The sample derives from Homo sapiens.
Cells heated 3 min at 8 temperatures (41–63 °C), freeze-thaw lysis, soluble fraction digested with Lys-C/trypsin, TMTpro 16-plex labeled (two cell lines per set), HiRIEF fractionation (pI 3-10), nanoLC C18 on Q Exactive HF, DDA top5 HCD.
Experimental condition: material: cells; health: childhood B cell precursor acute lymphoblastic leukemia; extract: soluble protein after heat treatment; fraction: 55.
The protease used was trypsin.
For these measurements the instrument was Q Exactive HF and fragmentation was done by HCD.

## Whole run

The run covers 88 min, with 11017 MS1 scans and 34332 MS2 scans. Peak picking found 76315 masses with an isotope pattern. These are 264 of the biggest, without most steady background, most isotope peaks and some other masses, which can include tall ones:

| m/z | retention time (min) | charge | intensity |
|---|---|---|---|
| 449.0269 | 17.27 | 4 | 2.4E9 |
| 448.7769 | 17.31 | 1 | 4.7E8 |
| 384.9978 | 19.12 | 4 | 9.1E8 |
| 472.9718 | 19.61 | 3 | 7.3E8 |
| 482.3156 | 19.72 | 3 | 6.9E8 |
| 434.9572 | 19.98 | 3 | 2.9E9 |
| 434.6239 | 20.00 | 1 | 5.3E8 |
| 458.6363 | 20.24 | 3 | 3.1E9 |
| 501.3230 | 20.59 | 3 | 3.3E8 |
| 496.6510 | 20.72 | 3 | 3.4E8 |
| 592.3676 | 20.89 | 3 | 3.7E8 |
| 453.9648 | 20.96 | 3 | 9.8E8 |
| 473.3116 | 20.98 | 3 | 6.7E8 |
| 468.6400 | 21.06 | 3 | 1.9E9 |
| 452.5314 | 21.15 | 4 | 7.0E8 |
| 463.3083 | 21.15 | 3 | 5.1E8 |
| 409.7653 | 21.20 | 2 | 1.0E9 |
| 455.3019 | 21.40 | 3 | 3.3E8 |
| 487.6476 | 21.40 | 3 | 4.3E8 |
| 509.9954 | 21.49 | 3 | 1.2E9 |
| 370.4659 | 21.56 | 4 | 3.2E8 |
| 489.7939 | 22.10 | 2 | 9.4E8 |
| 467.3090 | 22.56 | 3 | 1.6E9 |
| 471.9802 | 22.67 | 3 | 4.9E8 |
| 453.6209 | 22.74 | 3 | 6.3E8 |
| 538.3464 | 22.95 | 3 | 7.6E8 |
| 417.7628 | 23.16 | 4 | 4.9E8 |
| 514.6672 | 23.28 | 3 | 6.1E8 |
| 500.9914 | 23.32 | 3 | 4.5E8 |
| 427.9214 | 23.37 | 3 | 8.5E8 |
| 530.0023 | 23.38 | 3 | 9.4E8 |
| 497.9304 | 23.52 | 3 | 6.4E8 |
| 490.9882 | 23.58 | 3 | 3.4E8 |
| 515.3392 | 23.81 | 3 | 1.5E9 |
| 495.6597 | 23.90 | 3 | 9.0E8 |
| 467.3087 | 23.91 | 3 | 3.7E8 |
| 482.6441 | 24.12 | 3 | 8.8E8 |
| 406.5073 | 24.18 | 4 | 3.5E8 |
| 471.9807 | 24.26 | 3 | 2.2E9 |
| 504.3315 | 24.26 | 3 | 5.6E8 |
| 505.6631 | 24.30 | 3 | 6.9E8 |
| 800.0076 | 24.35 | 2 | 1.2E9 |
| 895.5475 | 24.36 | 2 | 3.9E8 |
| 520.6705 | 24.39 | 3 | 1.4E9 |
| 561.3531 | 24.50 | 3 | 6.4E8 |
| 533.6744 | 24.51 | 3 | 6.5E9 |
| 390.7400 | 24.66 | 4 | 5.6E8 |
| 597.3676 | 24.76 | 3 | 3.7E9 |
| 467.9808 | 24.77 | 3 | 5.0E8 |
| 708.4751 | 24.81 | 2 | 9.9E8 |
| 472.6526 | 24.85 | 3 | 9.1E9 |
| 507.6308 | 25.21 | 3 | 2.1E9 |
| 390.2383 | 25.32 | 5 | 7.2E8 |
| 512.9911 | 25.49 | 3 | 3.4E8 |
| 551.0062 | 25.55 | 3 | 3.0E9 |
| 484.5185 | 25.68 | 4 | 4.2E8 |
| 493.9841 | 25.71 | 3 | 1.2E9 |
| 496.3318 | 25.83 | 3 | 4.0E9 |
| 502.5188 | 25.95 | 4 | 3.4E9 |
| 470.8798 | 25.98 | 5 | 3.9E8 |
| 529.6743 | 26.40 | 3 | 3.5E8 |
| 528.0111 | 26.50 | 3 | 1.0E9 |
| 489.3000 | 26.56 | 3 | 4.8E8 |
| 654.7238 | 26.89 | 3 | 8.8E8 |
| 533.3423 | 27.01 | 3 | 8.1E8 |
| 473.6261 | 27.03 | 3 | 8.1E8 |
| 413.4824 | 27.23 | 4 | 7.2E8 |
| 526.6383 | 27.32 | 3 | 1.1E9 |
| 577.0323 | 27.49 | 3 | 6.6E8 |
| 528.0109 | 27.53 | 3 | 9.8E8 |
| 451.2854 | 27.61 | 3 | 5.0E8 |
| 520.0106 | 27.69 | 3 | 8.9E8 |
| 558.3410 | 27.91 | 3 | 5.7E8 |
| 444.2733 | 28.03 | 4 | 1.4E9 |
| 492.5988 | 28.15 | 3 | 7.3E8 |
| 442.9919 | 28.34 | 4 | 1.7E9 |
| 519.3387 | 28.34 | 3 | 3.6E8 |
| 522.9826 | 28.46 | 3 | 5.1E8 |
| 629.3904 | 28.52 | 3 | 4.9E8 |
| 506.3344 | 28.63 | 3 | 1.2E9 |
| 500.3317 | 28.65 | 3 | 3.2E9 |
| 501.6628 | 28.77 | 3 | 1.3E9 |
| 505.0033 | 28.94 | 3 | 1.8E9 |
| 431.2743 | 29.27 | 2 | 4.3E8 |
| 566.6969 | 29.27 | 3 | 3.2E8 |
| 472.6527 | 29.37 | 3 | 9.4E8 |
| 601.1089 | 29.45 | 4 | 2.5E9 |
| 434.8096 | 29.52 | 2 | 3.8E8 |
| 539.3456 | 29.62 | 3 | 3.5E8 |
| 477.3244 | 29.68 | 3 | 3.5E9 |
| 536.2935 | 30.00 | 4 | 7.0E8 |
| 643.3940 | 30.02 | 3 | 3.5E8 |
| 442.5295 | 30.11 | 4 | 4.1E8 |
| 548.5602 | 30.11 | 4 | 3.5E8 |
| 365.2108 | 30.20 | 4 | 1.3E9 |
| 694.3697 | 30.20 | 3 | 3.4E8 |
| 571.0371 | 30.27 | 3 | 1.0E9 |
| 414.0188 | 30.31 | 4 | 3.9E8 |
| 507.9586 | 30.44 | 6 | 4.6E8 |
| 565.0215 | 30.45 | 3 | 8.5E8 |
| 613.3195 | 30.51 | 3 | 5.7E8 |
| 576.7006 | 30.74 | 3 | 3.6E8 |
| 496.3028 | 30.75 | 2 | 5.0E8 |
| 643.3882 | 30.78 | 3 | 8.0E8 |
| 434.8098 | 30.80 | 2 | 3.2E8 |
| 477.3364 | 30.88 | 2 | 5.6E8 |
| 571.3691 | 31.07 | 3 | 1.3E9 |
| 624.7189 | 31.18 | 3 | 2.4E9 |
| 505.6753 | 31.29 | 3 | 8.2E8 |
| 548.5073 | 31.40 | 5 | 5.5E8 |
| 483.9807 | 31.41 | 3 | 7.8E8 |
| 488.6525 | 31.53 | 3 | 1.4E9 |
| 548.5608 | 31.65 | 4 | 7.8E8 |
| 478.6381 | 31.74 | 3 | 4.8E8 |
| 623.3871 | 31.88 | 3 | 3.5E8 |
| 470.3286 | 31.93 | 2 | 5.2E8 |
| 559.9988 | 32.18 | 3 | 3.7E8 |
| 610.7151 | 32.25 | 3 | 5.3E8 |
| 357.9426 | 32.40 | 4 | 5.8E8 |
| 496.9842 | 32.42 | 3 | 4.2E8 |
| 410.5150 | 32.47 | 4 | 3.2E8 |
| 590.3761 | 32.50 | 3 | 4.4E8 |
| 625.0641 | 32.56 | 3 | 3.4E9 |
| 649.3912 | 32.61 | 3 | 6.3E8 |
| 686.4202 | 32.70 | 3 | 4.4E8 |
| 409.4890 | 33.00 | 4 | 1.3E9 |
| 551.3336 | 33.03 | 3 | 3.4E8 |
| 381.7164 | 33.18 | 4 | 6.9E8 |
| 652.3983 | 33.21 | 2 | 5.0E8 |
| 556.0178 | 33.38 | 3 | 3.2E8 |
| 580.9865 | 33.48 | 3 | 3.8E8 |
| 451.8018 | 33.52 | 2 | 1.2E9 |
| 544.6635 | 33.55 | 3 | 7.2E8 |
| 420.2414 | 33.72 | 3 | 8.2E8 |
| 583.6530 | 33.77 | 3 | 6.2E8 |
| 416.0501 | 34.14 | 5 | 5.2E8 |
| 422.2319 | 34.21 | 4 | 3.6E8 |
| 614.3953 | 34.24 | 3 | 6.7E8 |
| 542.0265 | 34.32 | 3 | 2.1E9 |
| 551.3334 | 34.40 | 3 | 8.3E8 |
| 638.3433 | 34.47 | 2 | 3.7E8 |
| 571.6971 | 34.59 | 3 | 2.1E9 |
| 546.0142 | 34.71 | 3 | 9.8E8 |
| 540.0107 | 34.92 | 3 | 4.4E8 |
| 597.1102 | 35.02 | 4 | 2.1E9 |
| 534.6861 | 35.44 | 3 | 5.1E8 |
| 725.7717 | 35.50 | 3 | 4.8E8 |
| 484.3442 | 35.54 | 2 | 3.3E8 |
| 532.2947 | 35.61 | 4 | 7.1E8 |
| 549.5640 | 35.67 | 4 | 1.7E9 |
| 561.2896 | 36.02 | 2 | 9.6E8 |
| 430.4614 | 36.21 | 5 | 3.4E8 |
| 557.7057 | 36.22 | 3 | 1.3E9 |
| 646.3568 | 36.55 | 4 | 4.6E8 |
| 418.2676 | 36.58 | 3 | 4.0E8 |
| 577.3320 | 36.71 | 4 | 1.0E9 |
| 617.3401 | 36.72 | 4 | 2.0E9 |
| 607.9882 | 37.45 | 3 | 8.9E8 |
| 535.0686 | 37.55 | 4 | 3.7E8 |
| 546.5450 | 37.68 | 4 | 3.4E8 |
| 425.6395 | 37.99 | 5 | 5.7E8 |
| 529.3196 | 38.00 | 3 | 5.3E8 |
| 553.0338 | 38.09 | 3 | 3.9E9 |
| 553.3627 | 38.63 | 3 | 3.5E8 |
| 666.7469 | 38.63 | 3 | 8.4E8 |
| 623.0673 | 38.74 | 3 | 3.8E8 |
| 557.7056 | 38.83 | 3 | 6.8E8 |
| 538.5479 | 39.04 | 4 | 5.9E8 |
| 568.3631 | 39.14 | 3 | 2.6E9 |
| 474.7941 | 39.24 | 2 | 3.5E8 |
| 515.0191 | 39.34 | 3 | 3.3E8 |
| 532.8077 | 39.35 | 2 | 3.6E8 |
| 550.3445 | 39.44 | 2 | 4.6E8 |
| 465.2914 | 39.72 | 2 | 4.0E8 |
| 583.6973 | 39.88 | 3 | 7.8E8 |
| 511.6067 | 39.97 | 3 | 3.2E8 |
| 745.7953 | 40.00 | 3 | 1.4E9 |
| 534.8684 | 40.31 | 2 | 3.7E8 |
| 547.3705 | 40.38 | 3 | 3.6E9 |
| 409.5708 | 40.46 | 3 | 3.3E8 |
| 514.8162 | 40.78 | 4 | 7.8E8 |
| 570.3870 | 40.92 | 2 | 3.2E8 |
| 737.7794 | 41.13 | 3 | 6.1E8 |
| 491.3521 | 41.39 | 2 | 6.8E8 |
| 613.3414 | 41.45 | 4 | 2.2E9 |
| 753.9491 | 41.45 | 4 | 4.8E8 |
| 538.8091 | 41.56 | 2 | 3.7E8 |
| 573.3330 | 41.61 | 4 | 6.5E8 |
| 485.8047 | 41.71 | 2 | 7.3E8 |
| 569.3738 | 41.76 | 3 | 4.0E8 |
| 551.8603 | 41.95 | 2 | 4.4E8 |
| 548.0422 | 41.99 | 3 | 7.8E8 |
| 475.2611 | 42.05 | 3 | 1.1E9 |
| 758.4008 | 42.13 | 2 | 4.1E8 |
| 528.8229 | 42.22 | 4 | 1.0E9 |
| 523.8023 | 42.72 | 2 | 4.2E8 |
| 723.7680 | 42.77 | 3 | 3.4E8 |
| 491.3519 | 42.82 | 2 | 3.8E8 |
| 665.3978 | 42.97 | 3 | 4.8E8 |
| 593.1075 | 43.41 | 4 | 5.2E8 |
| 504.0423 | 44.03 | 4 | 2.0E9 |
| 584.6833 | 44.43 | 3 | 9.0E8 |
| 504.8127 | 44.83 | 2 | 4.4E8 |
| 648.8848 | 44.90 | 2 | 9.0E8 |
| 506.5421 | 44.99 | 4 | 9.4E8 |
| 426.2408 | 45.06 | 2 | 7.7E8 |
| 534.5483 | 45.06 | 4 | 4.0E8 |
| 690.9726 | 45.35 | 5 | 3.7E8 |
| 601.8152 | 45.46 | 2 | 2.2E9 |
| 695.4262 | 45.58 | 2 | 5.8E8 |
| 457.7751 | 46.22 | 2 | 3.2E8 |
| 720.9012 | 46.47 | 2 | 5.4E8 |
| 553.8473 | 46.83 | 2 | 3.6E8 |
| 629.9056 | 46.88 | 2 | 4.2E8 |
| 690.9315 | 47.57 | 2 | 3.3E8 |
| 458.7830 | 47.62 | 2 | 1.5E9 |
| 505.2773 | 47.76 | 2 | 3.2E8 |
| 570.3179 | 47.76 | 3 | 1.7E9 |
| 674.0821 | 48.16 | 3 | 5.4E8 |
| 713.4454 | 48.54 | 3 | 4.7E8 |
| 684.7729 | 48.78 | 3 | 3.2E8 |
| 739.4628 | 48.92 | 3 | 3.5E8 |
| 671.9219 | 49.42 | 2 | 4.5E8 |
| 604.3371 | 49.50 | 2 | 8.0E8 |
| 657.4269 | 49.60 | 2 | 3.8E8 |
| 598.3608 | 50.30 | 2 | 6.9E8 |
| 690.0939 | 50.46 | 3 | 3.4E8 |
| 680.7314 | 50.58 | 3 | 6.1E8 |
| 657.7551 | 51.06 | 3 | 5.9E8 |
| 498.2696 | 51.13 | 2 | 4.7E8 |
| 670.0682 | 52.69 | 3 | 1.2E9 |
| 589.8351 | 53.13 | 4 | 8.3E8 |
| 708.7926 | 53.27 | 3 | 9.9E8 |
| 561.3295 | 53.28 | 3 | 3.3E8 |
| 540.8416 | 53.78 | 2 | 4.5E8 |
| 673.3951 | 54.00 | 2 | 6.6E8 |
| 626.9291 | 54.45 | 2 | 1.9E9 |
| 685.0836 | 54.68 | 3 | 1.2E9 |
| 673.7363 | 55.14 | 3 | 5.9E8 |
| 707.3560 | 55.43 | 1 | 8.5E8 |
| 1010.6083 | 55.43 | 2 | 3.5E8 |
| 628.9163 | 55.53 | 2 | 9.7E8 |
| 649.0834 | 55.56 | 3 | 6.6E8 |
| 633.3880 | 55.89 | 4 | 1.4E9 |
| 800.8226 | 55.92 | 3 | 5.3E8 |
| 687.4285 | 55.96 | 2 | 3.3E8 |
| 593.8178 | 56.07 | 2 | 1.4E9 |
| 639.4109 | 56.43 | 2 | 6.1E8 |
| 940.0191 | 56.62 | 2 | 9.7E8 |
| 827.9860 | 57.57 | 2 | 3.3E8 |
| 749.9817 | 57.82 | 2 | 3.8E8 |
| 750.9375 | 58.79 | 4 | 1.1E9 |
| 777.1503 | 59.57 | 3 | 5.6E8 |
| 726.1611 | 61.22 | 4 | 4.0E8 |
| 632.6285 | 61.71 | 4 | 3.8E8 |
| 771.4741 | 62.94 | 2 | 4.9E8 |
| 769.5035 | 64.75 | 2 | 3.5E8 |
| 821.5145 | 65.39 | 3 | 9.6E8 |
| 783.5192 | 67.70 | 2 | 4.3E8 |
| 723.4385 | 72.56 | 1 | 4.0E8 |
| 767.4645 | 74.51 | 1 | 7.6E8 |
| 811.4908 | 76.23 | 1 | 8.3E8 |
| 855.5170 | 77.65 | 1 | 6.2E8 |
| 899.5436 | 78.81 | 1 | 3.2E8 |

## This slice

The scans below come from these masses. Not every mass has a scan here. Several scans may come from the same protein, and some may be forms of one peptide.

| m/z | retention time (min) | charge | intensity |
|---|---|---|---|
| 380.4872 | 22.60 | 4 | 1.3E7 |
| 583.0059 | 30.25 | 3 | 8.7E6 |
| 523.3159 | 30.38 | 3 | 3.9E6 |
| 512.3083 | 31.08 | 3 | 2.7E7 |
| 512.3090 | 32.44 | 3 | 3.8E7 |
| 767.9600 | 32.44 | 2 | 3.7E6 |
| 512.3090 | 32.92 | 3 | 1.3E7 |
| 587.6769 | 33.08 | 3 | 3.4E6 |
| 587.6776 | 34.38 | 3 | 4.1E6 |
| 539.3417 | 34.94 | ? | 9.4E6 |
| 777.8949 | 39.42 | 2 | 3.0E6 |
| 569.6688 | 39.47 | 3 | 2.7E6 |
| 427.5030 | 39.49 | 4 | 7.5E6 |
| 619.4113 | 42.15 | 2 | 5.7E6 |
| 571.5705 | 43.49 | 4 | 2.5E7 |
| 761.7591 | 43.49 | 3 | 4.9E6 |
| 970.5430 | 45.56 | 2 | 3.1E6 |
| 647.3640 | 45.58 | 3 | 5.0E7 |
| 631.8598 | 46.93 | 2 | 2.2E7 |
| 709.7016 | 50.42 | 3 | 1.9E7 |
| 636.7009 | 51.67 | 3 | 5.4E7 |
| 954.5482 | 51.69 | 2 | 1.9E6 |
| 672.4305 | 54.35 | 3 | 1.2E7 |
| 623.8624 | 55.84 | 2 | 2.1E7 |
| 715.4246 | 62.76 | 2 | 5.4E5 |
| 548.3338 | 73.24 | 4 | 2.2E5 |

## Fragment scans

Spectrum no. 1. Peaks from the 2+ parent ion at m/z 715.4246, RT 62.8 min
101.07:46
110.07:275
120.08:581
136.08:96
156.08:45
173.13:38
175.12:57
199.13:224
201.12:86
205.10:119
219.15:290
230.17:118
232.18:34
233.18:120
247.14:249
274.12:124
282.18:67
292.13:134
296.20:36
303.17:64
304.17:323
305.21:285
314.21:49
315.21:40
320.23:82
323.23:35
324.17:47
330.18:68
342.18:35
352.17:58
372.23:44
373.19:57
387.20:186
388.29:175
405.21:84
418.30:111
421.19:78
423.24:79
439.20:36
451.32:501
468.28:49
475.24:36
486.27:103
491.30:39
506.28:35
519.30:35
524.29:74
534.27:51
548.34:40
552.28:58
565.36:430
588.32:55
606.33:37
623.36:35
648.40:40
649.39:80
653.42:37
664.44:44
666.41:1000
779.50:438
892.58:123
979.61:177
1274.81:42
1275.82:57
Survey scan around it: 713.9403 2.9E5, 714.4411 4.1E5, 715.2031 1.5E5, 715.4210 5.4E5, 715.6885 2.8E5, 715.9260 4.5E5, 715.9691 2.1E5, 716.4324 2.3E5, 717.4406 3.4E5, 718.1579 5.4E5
Interpreted peaks:
- F immonium, 120.08
- internal-SL-CO, 173.13
- internal-SL, 201.12
- internal-FG, 205.10
- a2, 219.15
- b2, 247.14
- internal-GFS-H2O, 274.12
- internal-GFS, 292.13
- internal-SLI-H2O, 296.20
- b3, 304.17
- cleaved tag, 305.21
- internal-SLI, 314.21
- internal-FGF, 352.17
- internal-GFSL, 405.21
- internal-FGFS, 439.20
- y1, 451.32
- y2-NH3, 548.34
- y2, 565.36
- y3-H2O, 648.40
- y3-NH3, 649.39
- y3, 666.41
- y4, 779.50
- y5, 892.58
- y6, 979.61
ID: VFGFSLITNK(+304.21)
Assignment confidence: 0.99

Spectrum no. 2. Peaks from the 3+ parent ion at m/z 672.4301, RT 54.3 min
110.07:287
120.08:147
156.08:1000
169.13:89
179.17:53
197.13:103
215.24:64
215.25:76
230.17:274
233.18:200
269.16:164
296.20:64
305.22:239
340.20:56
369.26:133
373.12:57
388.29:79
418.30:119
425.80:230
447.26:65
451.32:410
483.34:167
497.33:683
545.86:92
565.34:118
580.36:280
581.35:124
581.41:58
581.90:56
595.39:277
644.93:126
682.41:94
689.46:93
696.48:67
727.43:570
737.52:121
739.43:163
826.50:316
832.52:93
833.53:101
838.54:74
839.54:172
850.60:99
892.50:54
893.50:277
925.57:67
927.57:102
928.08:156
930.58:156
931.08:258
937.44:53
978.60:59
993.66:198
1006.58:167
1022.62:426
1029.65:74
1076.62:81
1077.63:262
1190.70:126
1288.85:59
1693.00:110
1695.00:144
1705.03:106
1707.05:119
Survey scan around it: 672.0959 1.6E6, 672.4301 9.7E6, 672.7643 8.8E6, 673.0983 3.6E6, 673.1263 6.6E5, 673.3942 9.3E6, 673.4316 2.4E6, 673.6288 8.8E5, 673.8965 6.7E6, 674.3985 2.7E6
Interpreted peaks:
- F immonium, 120.08
- internal-PVV, 296.20
- cleaved tag, 305.22
- b1++, 369.26
- b2++, 425.80
- y1, 451.32
- b3++, 497.33
- b4++, 545.86
- y2, 580.36
- b5++, 595.39
- b6++, 644.93
- y3, 727.43
- b1, 737.52
- y4, 826.50
- b2, 850.60
- y5, 925.57
- b3, 993.66
- y6, 1022.62
- b6, 1288.85
ID: (+304.21)-K(+304.21)LE(+14.02)PVVFEK(+304.21)
Assignment confidence: 0.90

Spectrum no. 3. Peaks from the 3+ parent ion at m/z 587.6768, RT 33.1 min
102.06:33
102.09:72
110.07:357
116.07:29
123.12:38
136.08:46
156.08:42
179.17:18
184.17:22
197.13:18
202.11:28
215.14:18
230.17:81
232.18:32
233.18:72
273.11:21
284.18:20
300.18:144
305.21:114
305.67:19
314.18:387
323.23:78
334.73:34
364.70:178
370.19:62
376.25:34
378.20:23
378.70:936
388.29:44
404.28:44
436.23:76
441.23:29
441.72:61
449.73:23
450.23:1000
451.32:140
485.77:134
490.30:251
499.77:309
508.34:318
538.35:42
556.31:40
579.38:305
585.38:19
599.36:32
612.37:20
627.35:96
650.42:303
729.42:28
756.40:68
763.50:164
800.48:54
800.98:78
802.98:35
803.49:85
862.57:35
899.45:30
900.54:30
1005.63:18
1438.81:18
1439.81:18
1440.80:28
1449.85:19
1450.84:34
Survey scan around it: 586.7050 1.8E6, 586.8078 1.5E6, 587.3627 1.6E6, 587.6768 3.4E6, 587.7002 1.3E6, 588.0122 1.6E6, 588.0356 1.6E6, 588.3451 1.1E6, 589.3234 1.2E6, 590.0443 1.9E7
Interpreted peaks:
- E immonium, 102.06
- H immonium, 110.07
- internal-EE(+14.02), 273.11
- cleaved tag, 305.21
- b3-NH3++, 305.67
- b3++, 314.18
- b4-NH3++, 370.19
- b1, 376.25
- b4++, 378.70
- b5-H2O++, 441.23
- b5-NH3++, 441.72
- b5++, 450.23
- y1, 451.32
- b2, 490.30
- b6++, 499.77
- y2, 508.34
- b7++, 556.31
- y3, 579.38
- a3, 599.36
- b3, 627.35
- y4, 650.42
- b4, 756.40
- y5, 763.50
- y6, 862.57
- b5, 899.45
- y7, 1005.63
ID: (+304.21)-ANHEE(+14.02)VLAAGK(+304.21)
Assignment confidence: 0.90

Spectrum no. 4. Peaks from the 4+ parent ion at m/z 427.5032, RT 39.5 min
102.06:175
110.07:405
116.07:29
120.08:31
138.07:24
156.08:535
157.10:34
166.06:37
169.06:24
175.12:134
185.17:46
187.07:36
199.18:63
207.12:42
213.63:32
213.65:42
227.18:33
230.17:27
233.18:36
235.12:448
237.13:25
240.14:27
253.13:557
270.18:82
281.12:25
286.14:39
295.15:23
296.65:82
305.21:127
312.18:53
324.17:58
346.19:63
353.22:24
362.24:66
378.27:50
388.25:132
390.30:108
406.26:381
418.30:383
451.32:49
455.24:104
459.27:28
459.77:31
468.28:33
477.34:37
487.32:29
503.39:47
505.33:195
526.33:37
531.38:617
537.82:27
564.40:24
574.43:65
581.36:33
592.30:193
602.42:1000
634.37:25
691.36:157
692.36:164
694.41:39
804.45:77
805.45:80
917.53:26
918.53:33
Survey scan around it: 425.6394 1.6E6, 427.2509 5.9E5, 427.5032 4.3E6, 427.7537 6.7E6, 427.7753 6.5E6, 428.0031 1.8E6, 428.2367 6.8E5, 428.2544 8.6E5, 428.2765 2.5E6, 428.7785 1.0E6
Interpreted peaks:
- E immonium, 102.06
- H immonium, 110.07
- y1, 175.12
- internal-GVL, 270.18
- internal-VEG, 286.14
- y2-NH3, 295.15
- y4++, 296.65
- cleaved tag, 305.21
- y2, 312.18
- y5++, 346.19
- a1, 378.27
- b1, 406.26
- y3, 455.24
- y7++, 459.27
- y7++ iso1, 459.77
- a2, 477.34
- b2-H2O, 487.32
- b2, 505.33
- y4, 592.30
- b3, 634.37
- y5, 691.36
- y6, 804.45
- y6 iso1, 805.45
- y7, 917.53
ID: (+304.21)-TVEGVLIVHE(+14.02)HR
Assignment confidence: 0.90

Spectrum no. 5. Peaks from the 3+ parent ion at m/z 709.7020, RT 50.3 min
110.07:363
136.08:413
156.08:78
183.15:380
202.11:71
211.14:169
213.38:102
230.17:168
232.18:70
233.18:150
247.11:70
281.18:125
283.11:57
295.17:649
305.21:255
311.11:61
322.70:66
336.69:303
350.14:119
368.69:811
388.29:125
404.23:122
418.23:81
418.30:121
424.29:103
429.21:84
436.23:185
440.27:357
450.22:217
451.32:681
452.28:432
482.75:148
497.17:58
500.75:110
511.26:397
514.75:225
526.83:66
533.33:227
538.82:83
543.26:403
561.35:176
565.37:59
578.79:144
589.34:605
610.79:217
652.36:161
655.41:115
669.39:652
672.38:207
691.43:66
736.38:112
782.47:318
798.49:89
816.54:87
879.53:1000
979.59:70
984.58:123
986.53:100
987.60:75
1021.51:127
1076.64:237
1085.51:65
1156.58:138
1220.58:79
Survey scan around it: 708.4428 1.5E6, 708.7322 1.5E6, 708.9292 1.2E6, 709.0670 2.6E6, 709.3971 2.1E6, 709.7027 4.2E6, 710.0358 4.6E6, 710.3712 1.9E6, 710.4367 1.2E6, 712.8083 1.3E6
Interpreted peaks:
- H immonium, 110.07
- Y immonium, 136.08
- internal-PL-CO, 183.15
- internal-PL, 211.14
- internal-M(+15.99)Y-CO, 283.11
- b2++, 295.17
- cleaved tag, 305.21
- internal-M(+15.99)Y, 311.11
- internal-YEG, 350.14
- b3++, 368.69
- a1, 424.29
- internal-PLW(+31.99), 429.21
- y4++, 440.27
- b4++, 450.22
- y1, 451.32
- b1, 452.28
- internal-M(+15.99)YEG, 497.17
- b5++, 514.75
- b6++, 543.26
- a2, 561.35
- b2, 589.34
- y2-NH3, 652.36
- y2, 669.39
- b3-CH4SO, 672.38
- b3, 736.38
- y3, 782.47
- y4, 879.53
- b6-CH4SO, 1021.51
- b6, 1085.51
ID: (+304.21)-FHM(+15.99)YEGYPLW(+31.99)K(+304.21)
Assignment confidence: 0.90

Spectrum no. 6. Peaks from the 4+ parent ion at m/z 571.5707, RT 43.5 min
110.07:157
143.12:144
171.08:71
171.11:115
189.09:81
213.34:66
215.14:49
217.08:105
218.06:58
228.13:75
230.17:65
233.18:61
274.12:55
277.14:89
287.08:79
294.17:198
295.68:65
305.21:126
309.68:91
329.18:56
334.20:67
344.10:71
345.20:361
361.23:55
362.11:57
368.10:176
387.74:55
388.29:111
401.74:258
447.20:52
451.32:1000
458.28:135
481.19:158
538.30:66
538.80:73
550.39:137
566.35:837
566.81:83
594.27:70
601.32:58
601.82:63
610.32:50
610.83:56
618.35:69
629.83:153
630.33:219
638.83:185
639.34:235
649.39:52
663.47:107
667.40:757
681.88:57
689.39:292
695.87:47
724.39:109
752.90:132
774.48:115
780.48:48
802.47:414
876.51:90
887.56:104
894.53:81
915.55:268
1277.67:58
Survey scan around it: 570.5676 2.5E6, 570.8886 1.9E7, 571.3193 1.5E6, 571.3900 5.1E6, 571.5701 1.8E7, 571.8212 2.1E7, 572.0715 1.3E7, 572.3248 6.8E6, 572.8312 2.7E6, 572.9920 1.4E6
Interpreted peaks:
- H immonium, 110.07
- internal-VA-CO, 143.12
- internal-VA, 171.11
- internal-TD-CO, 189.09
- internal-LT, 215.14
- internal-TD, 217.08
- internal-C(+57.02)G, 218.06
- internal-QV, 228.13
- internal-IC(+57.02), 274.12
- b2-NH3, 277.14
- b2, 294.17
- cleaved tag, 305.21
- b5++, 309.68
- internal-GGLT, 329.18
- y3++, 334.20
- b6++, 345.20
- internal-C(+57.02)GSG, 362.11
- b7++, 401.74
- y1, 451.32
- b8++, 458.28
- b9++, 538.30
- b9++ iso1, 538.80
- y2, 566.35
- b10++, 566.81
- b5-NH3, 601.32
- b11++, 610.32
- b11++ iso1, 610.83
- b5, 618.35
- b12-H2O++, 629.83
- b12-H2O++ iso1, 630.33
- b12++, 638.83
- b12++ iso1, 639.34
- y3-H2O, 649.39
- y3, 667.40
- b6, 689.39
- a7, 774.48
- y4, 780.48
- b7, 802.47
- y6-H2O, 876.51
- a8, 887.56
- y6, 894.53
- b8, 915.55
ID: HRPQVAIIC(+57.02)GSGLGGLTDK(+304.21)
Assignment confidence: 0.99

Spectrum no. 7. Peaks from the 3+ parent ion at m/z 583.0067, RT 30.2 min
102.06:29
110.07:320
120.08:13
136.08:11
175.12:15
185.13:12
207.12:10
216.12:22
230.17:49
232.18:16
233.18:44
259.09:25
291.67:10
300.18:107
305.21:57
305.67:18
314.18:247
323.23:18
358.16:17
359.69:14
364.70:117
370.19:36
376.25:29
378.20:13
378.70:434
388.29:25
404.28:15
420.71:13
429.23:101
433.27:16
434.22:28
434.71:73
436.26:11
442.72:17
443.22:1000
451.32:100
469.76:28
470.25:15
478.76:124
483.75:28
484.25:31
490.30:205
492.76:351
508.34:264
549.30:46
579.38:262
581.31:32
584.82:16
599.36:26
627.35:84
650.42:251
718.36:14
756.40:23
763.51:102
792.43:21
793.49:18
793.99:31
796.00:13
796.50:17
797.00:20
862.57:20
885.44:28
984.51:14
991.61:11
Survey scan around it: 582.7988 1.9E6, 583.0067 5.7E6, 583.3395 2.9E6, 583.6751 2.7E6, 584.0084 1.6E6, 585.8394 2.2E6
Relative to scan 3, this peptide measures about 14.01 Da lighter. Shared peaks include scan 3's b4, b4++, y1, y2, y3, y4, y5 and y6. Shifted by that mass, divided by the ion's charge: that scan's b5 to 885.44, b5++ to 443.22, b6++ to 492.76, b7++ to 549.30, y7 to 991.61.
Interpreted peaks:
- E immonium, 102.06
- H immonium, 110.07
- internal-LA, 185.13
- internal-EE, 259.09
- cleaved tag, 305.21
- b3-NH3++, 305.67
- b3++, 314.18
- internal-EEV, 358.16
- b4-NH3++, 370.19
- b1, 376.25
- b4++, 378.70
- b5-H2O++, 434.22
- b5-NH3++, 434.71
- b5++, 443.22
- y1, 451.32
- b6-H2O++, 483.75
- b6-NH3++, 484.25
- b2, 490.30
- b6++, 492.76
- y2, 508.34
- b7++, 549.30
- y3, 579.38
- b8++, 584.82
- a3, 599.36
- b3, 627.35
- y4, 650.42
- b4, 756.40
- y5, 763.51
- y6, 862.57
- b5, 885.44
- b6, 984.51
- y7, 991.61
ID: (+304.21)-ANHEEVLAAGK(+304.21)
Assignment confidence: 0.99

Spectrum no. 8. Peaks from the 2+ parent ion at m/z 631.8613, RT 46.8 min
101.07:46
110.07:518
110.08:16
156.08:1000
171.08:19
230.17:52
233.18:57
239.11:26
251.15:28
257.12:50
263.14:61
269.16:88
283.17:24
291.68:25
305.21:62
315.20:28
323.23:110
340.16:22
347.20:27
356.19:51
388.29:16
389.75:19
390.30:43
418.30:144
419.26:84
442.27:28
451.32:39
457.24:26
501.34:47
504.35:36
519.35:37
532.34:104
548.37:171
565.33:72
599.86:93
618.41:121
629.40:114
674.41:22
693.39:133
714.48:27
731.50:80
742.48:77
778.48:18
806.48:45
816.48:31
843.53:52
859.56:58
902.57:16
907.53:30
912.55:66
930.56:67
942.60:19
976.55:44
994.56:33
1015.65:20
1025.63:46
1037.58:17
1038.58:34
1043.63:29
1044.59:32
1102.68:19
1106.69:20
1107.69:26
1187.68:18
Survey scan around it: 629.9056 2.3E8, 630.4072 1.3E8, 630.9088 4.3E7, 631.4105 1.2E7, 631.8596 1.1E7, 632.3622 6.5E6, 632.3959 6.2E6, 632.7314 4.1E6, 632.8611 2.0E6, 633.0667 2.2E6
Interpreted peaks:
- Q immonium, 101.07
- H immonium, 110.07
- y1, 156.08
- y2-H2O, 251.15
- y2, 269.16
- cleaved tag, 305.21
- y3, 356.19
- a1, 390.30
- b1, 418.30
- y4, 457.24
- b2-CH4SO, 501.34
- b2, 565.33
- precursor-CH4SO++, 599.86
- b3-CH4SO, 629.40
- b3, 693.39
- b4-CH4SO, 742.48
- a4, 778.48
- b4, 806.48
- b5-CH4SO, 843.53
- b5, 907.53
- b6-CH4SO, 930.56
- b6-H2O, 976.55
- b6, 994.56
ID: (+304.21)-LM(+15.99)QITSLH
Assignment confidence: 0.99

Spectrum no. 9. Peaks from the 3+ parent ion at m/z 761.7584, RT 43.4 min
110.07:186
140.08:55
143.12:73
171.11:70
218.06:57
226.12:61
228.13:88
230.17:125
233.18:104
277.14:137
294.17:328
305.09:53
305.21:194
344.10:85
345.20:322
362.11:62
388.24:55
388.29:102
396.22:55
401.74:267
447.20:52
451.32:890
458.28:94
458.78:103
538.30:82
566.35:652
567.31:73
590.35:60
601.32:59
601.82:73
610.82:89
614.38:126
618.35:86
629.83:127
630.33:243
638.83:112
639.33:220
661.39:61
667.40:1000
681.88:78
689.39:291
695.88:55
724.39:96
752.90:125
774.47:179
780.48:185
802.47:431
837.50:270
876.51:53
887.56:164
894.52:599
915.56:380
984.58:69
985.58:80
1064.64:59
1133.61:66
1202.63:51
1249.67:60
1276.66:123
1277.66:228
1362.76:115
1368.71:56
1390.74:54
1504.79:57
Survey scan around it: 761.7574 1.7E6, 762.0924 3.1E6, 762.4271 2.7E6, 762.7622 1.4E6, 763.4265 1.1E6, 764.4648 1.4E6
Same neutral mass as scan 6, in a different charge state and at about the same time. Recurring here: scan 6's b8++, b9++, b12++, y1, y2, y3, y4 and y6.
Interpreted peaks:
- H immonium, 110.07
- internal-VA-CO, 143.12
- internal-VA, 171.11
- internal-C(+57.02)G, 218.06
- internal-PQ, 226.12
- internal-QV, 228.13
- b2-NH3, 277.14
- b2, 294.17
- internal-C(+57.02)GS, 305.09
- cleaved tag, 305.21
- b6++, 345.20
- internal-C(+57.02)GSG, 362.11
- internal-PQVA, 396.22
- b7++, 401.74
- y1, 451.32
- b8++, 458.28
- b8++ iso1, 458.78
- b9++, 538.30
- y2, 566.35
- a5, 590.35
- b5-NH3, 601.32
- b5, 618.35
- b12-H2O++, 629.83
- b12++, 638.83
- a6, 661.39
- y3, 667.40
- b6, 689.39
- a7, 774.47
- y4, 780.48
- b7, 802.47
- y5, 837.50
- y6-H2O, 876.51
- a8, 887.56
- y6, 894.52
- b8, 915.56
- y8, 1064.64
- b12, 1276.66
- y11, 1368.71
ID: HRPQVAIIC(+57.02)GSGLGGLTDK(+304.21)
Assignment confidence: 0.99

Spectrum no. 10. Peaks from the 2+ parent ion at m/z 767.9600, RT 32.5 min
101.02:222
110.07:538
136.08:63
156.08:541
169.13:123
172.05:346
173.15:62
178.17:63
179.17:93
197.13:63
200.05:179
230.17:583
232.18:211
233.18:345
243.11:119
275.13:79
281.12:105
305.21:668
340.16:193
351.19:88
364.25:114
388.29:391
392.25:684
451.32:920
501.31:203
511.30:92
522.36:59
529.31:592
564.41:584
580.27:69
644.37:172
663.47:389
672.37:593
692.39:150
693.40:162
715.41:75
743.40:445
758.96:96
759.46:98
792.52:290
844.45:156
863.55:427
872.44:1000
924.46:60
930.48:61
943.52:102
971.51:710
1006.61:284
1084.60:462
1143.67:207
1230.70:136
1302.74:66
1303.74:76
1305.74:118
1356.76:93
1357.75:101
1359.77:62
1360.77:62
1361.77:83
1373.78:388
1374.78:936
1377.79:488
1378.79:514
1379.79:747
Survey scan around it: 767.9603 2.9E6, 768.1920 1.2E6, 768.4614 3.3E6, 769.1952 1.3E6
Interpreted peaks:
- H immonium, 110.07
- internal-HE(+14.02), 281.12
- cleaved tag, 305.21
- a1, 364.25
- b1, 392.25
- y1, 451.32
- a2, 501.31
- b2-H2O, 511.30
- b2, 529.31
- y2, 564.41
- a3, 644.37
- y3, 663.47
- b3, 672.37
- a4, 715.41
- b4, 743.40
- precursor-H2O++, 758.96
- precursor-H2O++ iso1, 759.46
- y4, 792.52
- a5, 844.45
- y5, 863.55
- b5, 872.44
- a6, 943.52
- b6, 971.51
- y6, 1006.61
- b7, 1084.60
- y7, 1143.67
ID: (+304.21)-SHE(+14.02)AEVLK(+304.21)
Assignment confidence: 0.90

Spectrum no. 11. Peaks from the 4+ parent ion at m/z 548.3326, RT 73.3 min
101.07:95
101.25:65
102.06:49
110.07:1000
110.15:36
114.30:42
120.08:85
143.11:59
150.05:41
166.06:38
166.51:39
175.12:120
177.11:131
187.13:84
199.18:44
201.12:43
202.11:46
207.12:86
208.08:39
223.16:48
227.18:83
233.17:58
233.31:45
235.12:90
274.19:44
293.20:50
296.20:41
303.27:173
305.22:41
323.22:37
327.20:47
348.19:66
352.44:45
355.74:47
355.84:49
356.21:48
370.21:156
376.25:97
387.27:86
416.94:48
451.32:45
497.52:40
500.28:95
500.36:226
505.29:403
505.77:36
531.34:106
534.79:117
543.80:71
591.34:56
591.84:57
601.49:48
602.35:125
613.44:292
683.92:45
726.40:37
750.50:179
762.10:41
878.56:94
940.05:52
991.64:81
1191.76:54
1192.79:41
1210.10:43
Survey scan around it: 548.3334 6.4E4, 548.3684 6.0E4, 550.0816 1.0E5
Interpreted peaks:
- Q immonium, 101.07
- E immonium, 102.06
- H immonium, 110.07
- F immonium, 120.08
- y1, 175.12
- internal-IL-CO, 199.18
- internal-LS, 201.12
- internal-PH-CO, 207.12
- internal-IL, 227.18
- internal-PH, 235.12
- y2, 274.19
- cleaved tag, 305.22
- internal-FLS, 348.19
- b4++, 370.21
- b1, 376.25
- y3, 387.27
- b6++, 500.28
- y4, 500.36
- b2, 505.29
- b7-H2O++, 534.79
- b7++, 543.80
- b8-H2O++, 591.34
- b8-H2O++ iso1, 591.84
- b3, 602.35
- y5, 613.44
- y6, 750.50
- y7, 878.56
- y8, 991.64
- y10, 1191.76
ID: (+304.21)-AEPHFLSILQHLLLVR
Assignment confidence: 0.99

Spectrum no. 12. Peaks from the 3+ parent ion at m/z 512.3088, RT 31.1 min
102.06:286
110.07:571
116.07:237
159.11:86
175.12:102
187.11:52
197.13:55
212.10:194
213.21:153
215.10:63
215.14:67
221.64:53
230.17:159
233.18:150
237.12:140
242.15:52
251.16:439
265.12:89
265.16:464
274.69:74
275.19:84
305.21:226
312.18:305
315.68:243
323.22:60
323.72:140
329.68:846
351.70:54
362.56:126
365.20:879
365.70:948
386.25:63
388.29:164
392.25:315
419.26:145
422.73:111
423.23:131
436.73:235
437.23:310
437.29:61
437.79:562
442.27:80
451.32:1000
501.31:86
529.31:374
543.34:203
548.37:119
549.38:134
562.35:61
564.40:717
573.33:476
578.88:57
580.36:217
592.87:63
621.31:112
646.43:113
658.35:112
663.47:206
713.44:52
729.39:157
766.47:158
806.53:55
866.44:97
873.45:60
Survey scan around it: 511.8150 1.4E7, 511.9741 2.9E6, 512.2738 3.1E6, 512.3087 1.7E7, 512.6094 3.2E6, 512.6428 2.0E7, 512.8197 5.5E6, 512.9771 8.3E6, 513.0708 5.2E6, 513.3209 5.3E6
Same neutral mass as scan 10, at another charge. A modification may sit on another residue here, which would move the fragments between the two sites. The peaks in common include scan 10's b1, b2, y1, y2 and y3.
Interpreted peaks:
- E immonium, 102.06
- H immonium, 110.07
- internal-AE(+14.02)-CO, 187.11
- internal-AE(+14.02), 215.10
- b2++, 265.16
- cleaved tag, 305.21
- b3++, 329.68
- b4++, 365.20
- b1, 392.25
- b5++, 436.73
- y1, 451.32
- a2, 501.31
- b2, 529.31
- y2, 564.40
- b3, 658.35
- y3, 663.47
- b4, 729.39
- y4, 806.53
ID: (+304.21)-SHEAE(+14.02)VLK(+304.21)
Assignment confidence: 0.90

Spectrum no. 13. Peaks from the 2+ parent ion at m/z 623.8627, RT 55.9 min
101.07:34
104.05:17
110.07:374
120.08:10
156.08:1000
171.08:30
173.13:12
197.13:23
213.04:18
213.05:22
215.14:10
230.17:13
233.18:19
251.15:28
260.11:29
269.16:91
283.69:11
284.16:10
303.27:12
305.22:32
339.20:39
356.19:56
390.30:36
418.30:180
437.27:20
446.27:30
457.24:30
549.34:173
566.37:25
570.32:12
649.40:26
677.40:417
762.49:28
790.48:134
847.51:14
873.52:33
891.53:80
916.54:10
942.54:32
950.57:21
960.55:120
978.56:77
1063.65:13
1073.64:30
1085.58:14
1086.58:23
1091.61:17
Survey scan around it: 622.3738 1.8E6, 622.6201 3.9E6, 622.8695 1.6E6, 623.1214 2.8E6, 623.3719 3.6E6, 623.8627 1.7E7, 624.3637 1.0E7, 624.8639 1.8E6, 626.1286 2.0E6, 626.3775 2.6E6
Relative to scan 8, the neutral mass is about 16.00 Da lighter. Recurring here: that scan's b1, y1, y2, y3 and y4. Moved by the same mass: that scan's b2 to 549.34, b3 to 677.40, b4 to 790.48, b5 to 891.53, b6 to 978.56.
Interpreted peaks:
- Q immonium, 101.07
- M immonium, 104.05
- H immonium, 110.07
- y1, 156.08
- internal-IT-H2O, 197.13
- internal-IT, 215.14
- y2-H2O, 251.15
- internal-MQ, 260.11
- y2, 269.16
- cleaved tag, 305.22
- y3, 356.19
- a1, 390.30
- b1, 418.30
- y4, 457.24
- b2, 549.34
- y5, 570.32
- a3, 649.40
- b3, 677.40
- a4, 762.49
- b4, 790.48
- b5-H2O, 873.52
- b5, 891.53
- a6, 950.57
- b6-H2O, 960.55
- b6, 978.56
- b7-H2O, 1073.64
ID: (+304.21)-LMQITSLH
Assignment confidence: 0.99

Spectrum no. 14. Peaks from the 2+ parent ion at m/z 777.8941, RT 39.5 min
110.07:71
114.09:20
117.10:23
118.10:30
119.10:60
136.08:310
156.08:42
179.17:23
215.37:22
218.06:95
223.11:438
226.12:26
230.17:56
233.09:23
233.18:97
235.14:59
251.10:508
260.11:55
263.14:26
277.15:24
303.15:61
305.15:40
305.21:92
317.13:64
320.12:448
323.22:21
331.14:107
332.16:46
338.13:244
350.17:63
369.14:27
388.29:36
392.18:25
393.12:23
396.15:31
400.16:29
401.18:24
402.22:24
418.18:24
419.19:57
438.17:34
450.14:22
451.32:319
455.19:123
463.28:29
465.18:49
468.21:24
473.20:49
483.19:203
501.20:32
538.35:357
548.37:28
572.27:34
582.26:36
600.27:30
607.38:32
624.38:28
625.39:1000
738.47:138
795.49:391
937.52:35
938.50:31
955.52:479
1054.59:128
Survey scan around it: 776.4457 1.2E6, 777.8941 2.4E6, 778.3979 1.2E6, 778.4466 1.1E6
Interpreted peaks:
- Y immonium, 136.08
- internal-C(+57.02)G, 218.06
- a2, 223.11
- b2-H2O, 233.09
- internal-YV-CO, 235.14
- b2, 251.10
- internal-VC(+57.02), 260.11
- internal-YV, 263.14
- cleaved tag, 305.21
- internal-VC(+57.02)G, 317.13
- b3-H2O, 320.12
- internal-C(+57.02)GI, 331.14
- internal-SYV-H2O, 332.16
- b3, 338.13
- internal-SYV, 350.17
- internal-C(+57.02)GIS, 418.18
- y1, 451.32
- a4, 473.20
- b4-H2O, 483.19
- b4, 501.20
- y2, 538.35
- a5, 572.27
- b5-H2O, 582.26
- b5, 600.27
- y3-H2O, 607.38
- y3, 625.39
- y4, 738.47
- y5, 795.49
- y6-H2O, 937.52
- y6-NH3, 938.50
- y6, 955.52
- y7, 1054.59
ID: SYSYVC(+57.02)GISSK(+304.21)
Assignment confidence: 0.99

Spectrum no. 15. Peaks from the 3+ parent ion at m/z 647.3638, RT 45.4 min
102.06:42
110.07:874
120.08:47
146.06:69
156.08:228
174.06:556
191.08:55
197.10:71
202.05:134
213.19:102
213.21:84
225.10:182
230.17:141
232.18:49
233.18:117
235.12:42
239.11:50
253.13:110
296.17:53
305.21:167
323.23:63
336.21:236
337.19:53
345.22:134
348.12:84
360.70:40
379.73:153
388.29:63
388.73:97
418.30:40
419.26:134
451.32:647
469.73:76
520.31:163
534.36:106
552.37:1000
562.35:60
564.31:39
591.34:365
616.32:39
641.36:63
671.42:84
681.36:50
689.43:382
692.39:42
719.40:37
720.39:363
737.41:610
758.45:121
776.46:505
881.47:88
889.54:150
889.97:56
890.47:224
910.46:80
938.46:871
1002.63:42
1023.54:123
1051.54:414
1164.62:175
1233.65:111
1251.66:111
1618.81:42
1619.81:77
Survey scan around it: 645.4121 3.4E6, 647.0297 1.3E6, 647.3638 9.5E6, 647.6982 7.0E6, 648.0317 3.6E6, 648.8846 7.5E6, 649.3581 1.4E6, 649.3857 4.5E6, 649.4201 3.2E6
Interpreted peaks:
- E immonium, 102.06
- H immonium, 110.07
- internal-SH-CO, 197.10
- internal-SH, 225.10
- internal-HT, 239.11
- cleaved tag, 305.21
- y3-H2O++, 336.21
- y3++, 345.22
- internal-EW(+31.99), 348.12
- y4-H2O++, 379.73
- y4++, 388.73
- b1, 419.26
- y1, 451.32
- b2, 520.31
- y2-H2O, 534.36
- y2, 552.37
- b3, 591.34
- precursor-H2O+++, 641.36
- y3-H2O, 671.42
- y3, 689.43
- a4, 692.39
- b4, 720.39
- y4-H2O, 758.45
- y4, 776.46
- y5, 889.54
- a5, 910.46
- b5, 938.46
- y6, 1002.63
- a6, 1023.54
- b6, 1051.54
- b7, 1164.62
- b8-H2O, 1233.65
- b8, 1251.66
ID: (+304.21)-NTAEW(+31.99)LLSHTK(+304.21)
Assignment confidence: 0.90

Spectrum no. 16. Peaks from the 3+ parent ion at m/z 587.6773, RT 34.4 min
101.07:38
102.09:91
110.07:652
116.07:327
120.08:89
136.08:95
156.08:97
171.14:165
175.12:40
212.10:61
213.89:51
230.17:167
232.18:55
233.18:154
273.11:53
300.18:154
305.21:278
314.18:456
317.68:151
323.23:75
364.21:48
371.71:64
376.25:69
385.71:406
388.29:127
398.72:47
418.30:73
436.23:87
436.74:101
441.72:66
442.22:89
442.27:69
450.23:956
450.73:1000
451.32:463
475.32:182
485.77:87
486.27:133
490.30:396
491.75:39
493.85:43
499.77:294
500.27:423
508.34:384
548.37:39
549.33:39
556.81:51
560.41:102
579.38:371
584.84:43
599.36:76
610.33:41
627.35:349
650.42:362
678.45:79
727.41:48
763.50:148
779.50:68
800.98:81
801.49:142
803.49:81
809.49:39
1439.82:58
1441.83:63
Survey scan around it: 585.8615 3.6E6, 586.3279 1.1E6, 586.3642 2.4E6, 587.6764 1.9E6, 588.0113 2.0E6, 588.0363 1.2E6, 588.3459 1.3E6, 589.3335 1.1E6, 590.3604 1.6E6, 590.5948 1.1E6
The same precursor as scan 3. A modification may sit on another residue here, which would move the fragments between the two sites. The peaks in common include that scan's b3++, b5++, b6++, y1, y2, y3, y4 and y5.
Interpreted peaks:
- H immonium, 110.07
- internal-E(+14.02)E, 273.11
- cleaved tag, 305.21
- b3++, 314.18
- b1, 376.25
- b4++, 385.71
- b5-NH3++, 441.72
- b5++, 450.23
- b5++ iso1, 450.73
- y1, 451.32
- b2, 490.30
- b6++, 499.77
- y2, 508.34
- y3, 579.38
- a3, 599.36
- b3-NH3, 610.33
- b3, 627.35
- y4, 650.42
- y5, 763.50
ID: (+304.21)-ANHE(+14.02)EVLAAGK(+304.21)
Assignment confidence: 0.85

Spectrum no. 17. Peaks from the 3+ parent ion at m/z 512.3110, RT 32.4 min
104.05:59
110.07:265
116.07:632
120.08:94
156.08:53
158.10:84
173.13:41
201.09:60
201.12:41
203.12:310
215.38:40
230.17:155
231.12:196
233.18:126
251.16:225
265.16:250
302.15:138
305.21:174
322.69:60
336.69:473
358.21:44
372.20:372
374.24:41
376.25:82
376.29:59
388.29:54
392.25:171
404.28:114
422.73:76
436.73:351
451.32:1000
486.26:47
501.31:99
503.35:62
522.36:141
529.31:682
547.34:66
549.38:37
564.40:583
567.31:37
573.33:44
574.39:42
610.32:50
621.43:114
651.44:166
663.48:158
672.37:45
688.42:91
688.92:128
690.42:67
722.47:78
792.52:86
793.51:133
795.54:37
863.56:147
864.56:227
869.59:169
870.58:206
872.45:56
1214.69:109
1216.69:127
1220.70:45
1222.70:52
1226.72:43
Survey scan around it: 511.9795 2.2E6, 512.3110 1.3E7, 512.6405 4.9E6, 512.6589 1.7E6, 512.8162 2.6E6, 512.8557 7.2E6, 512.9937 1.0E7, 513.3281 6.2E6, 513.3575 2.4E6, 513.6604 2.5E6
The same neutral mass as scan 10, at another charge and at about the same time. The peaks in common include that scan's b2, b3, b5, y1, y2, y3, y4 and y5.
Interpreted peaks:
- H immonium, 110.07
- internal-AE, 201.09
- b2++, 265.16
- cleaved tag, 305.21
- b3++, 336.69
- b4++, 372.20
- b1, 392.25
- b5++, 436.73
- y1, 451.32
- b6++, 486.26
- a2, 501.31
- b2, 529.31
- y2, 564.40
- y3, 663.48
- b3, 672.37
- y4, 792.52
- y5, 863.56
- b5, 872.45
ID: (+304.21)-SHE(+14.02)AEVLK(+304.21)
Assignment confidence: 0.90

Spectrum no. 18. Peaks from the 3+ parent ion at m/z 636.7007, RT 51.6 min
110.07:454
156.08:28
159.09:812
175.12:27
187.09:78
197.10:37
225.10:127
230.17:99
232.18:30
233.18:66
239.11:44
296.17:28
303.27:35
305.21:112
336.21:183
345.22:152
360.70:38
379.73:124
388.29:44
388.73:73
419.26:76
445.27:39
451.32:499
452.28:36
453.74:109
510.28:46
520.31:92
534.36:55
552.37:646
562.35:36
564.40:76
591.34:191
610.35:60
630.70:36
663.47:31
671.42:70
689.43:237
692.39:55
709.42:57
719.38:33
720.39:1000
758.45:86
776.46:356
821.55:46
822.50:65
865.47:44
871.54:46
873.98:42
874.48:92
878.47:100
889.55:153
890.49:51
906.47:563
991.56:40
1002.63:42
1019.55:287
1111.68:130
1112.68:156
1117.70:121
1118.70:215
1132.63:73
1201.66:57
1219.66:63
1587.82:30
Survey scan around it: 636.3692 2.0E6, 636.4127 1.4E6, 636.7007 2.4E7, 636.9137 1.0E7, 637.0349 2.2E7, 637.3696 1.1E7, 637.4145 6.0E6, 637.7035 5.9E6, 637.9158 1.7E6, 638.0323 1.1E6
Relative to scan 15, this peptide measures about 31.99 Da lighter. Recurring here: that scan's y1, y2, y3, y3++, y4, y4++, y5 and y6. Moved by the same mass: that scan's b5 to 906.47, b6 to 1019.55, b7 to 1132.63, b8 to 1219.66.
Interpreted peaks:
- H immonium, 110.07
- W immonium, 159.09
- internal-SH-CO, 197.10
- internal-SH, 225.10
- internal-HT, 239.11
- cleaved tag, 305.21
- y3-H2O++, 336.21
- y3++, 345.22
- y4-H2O++, 379.73
- y4++, 388.73
- b1, 419.26
- y5++, 445.27
- y1, 451.32
- b2, 520.31
- y2-H2O, 534.36
- y2, 552.37
- b3, 591.34
- precursor-H2O+++, 630.70
- y3-H2O, 671.42
- y3, 689.43
- a4, 692.39
- b4, 720.39
- y4-H2O, 758.45
- y4, 776.46
- y5-H2O, 871.54
- a5, 878.47
- y5, 889.55
- b5, 906.47
- a6, 991.56
- y6, 1002.63
- b6, 1019.55
- b7, 1132.63
- b8-H2O, 1201.66
- b8, 1219.66
ID: (+304.21)-NTAEWLLSHTK(+304.21)
Assignment confidence: 0.99

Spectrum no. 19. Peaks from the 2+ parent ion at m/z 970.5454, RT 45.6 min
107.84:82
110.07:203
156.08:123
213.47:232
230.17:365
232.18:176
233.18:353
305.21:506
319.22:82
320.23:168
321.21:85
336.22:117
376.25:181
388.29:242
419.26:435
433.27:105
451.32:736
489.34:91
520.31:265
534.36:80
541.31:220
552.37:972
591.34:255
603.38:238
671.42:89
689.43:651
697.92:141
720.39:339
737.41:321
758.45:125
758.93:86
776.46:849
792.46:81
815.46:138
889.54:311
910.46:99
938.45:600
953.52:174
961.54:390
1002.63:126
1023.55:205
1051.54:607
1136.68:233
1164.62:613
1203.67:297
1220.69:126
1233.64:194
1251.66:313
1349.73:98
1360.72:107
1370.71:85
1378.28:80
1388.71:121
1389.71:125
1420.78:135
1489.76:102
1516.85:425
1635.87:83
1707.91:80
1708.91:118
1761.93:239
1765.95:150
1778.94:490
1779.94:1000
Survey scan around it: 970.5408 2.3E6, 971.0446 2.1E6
Same neutral mass as scan 15, at another charge and at about the same time. Shared peaks include that scan's b7, b8, y1, y2, y3, y4, y5 and y6.
Interpreted peaks:
- H immonium, 110.07
- cleaved tag, 305.21
- b1, 419.26
- y1, 451.32
- b2, 520.31
- y2-H2O, 534.36
- y2, 552.37
- b3, 591.34
- y3-H2O, 671.42
- y3, 689.43
- b4, 720.39
- y4-H2O, 758.45
- y4, 776.46
- y5, 889.54
- a5, 910.46
- b5, 938.45
- precursor-H2O++, 961.54
- y6, 1002.63
- a6, 1023.55
- b6, 1051.54
- b7, 1164.62
- y7-NH3, 1203.67
- y7, 1220.69
- b8-H2O, 1233.64
- b8, 1251.66
- y8, 1349.73
- a9, 1360.72
- b9-H2O, 1370.71
- b9, 1388.71
- b9 iso1, 1389.71
- y9, 1420.78
- b10, 1489.76
ID: (+304.21)-NTAEW(+31.99)LLSHTK(+304.21)
Assignment confidence: 0.90

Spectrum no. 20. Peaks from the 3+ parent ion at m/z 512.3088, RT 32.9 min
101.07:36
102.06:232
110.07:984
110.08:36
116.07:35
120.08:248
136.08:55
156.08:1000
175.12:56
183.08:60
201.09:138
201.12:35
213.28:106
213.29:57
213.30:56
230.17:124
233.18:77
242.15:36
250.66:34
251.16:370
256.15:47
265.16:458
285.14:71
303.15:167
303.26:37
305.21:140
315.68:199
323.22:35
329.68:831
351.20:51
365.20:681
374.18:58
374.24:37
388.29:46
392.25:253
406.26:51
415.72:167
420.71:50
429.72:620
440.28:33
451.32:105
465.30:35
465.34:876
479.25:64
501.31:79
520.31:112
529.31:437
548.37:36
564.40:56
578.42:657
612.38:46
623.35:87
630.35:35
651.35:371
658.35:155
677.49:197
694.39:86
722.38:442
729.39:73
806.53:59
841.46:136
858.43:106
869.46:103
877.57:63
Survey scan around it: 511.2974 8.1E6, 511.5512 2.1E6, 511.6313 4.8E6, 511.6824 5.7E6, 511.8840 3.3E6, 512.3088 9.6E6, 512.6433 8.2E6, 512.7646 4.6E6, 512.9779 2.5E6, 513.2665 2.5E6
Interpreted peaks: no ion series assigned
ID: no peptide assigned

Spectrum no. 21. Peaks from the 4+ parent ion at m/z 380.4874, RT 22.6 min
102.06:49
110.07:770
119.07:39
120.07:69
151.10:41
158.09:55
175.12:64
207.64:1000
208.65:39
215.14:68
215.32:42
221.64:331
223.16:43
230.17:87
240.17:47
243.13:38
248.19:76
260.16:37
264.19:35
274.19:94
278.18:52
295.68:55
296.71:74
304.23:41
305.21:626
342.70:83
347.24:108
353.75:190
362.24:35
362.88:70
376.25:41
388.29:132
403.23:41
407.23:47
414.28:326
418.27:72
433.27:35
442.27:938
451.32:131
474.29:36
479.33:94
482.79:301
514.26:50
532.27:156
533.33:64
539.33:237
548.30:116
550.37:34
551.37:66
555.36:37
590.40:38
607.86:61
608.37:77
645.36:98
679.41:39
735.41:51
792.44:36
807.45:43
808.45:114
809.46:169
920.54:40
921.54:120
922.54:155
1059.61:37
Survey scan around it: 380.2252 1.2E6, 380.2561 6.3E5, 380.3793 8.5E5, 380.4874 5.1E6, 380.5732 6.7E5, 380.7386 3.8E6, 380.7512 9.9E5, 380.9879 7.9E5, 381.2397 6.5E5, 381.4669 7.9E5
Interpreted peaks:
- E immonium, 102.06
- H immonium, 110.07
- internal-IE-CO, 215.14
- b1++, 221.64
- internal-IE, 243.13
- b2++, 278.18
- cleaved tag, 305.21
- b3++, 342.70
- y3++, 353.75
- b4++, 407.23
- a1, 414.28
- y4++, 418.27
- b1, 442.27
- y1, 451.32
- y5++, 482.79
- internal-EEVR, 514.26
- y6++, 539.33
- b2, 555.36
- y2-NH3, 590.40
ID: (+304.21)-HIEEVRK(+304.21)
Assignment confidence: 0.99

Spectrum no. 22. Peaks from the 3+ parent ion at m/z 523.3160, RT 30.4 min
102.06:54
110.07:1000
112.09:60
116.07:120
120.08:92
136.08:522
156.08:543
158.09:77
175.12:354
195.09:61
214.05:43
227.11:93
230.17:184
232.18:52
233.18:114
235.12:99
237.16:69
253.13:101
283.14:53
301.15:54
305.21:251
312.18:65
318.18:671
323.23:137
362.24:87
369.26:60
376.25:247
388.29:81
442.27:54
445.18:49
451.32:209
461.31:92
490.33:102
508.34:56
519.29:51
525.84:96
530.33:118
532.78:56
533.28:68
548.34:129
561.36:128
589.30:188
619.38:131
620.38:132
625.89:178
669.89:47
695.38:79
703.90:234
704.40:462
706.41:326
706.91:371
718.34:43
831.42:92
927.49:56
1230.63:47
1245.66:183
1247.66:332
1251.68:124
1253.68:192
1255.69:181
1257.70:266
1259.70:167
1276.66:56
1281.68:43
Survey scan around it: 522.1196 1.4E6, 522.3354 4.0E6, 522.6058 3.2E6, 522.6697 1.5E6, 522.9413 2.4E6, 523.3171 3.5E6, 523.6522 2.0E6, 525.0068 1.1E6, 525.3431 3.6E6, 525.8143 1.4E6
Interpreted peaks:
- E immonium, 102.06
- R-NH3 immonium, 112.09
- y1-NH3, 158.09
- y1, 175.12
- y2-NH3, 301.15
- cleaved tag, 305.21
- y2, 318.18
- b1++, 369.26
- b3++, 490.33
- b4++, 525.84
- b5++, 561.36
- y5, 589.30
- b6++, 625.89
- y6, 718.34
- y7, 831.42
ID: (+304.21)-K(+304.21)LEAAEE(+14.02)R
Assignment confidence: 0.90

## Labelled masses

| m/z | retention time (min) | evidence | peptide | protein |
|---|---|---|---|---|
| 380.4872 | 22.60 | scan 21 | (+304.21)-HIEEVRK(+304.21) | STMN1 |
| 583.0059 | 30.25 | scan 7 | (+304.21)-ANHEEVLAAGK(+304.21) | PNP |
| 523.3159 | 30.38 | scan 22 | (+304.21)-K(+304.21)LEAAEE(+14.02)R | STMN1 (or a close relative) |
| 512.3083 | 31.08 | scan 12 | (+304.21)-SHEAE(+14.02)VLK(+304.21) | STMN1 |
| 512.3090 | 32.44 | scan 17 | (+304.21)-SHE(+14.02)AEVLK(+304.21) | STMN1 |
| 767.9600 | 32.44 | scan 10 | (+304.21)-SHE(+14.02)AEVLK(+304.21) | STMN1 |
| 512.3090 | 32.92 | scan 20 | no label | - |
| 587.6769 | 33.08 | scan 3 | (+304.21)-ANHEE(+14.02)VLAAGK(+304.21) | PNP |
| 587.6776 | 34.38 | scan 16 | (+304.21)-ANHE(+14.02)EVLAAGK(+304.21) | PNP |
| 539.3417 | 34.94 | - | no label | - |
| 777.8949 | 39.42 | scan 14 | SYSYVC(+57.02)GISSK(+304.21) | GMPS |
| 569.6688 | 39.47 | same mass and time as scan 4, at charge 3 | (+304.21)-TVEGVLIVHE(+14.02)HR | NUDT21 |
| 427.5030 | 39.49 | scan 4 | (+304.21)-TVEGVLIVHE(+14.02)HR | NUDT21 |
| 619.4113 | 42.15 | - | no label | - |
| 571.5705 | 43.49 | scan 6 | HRPQVAIIC(+57.02)GSGLGGLTDK(+304.21) | PNP |
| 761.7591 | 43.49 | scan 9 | HRPQVAIIC(+57.02)GSGLGGLTDK(+304.21) | PNP |
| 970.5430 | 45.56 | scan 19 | (+304.21)-NTAEW(+31.99)LLSHTK(+304.21) | PNP |
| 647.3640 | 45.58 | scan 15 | (+304.21)-NTAEW(+31.99)LLSHTK(+304.21) | PNP |
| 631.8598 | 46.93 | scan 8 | (+304.21)-LM(+15.99)QITSLH | GMPS |
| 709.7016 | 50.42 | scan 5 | (+304.21)-FHM(+15.99)YEGYPLW(+31.99)K(+304.21) | PNP |
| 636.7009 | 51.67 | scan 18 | (+304.21)-NTAEWLLSHTK(+304.21) | PNP |
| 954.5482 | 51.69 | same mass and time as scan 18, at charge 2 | (+304.21)-NTAEWLLSHTK(+304.21) | PNP |
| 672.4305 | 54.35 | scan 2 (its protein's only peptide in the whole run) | (+304.21)-K(+304.21)LE(+14.02)PVVFEK(+304.21) | SMAP2 (rests on one peptide) |
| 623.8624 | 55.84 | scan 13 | (+304.21)-LMQITSLH | GMPS |
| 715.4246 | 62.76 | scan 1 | VFGFSLITNK(+304.21) | PNP |
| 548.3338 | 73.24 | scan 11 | (+304.21)-AEPHFLSILQHLLLVR | DIAPH1 |

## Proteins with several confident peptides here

- Scans 1, 3, 5, 6, 7, 9, 15, 16, 18 and 19: 5 peptides of Purine nucleoside phosphorylase (PNP, P00491). These scans cover residues 12-41, 85-95, 235-244 and 255-265 of its 289 residues.
- Scans 8, 13 and 14: 2 peptides of GMP synthase [glutamine-hydrolyzing] (GMPS, P49915). These scans cover residues 498-505 and 525-535 of its 693 residues.
- Scans 10, 12, 17, 21 and 22: 3 peptides of Stathmin (STMN1, P16949). These scans cover residues 53-60, 63-70 and 129-135 of its 149 residues. 1 of the peptides could also come from a close relative.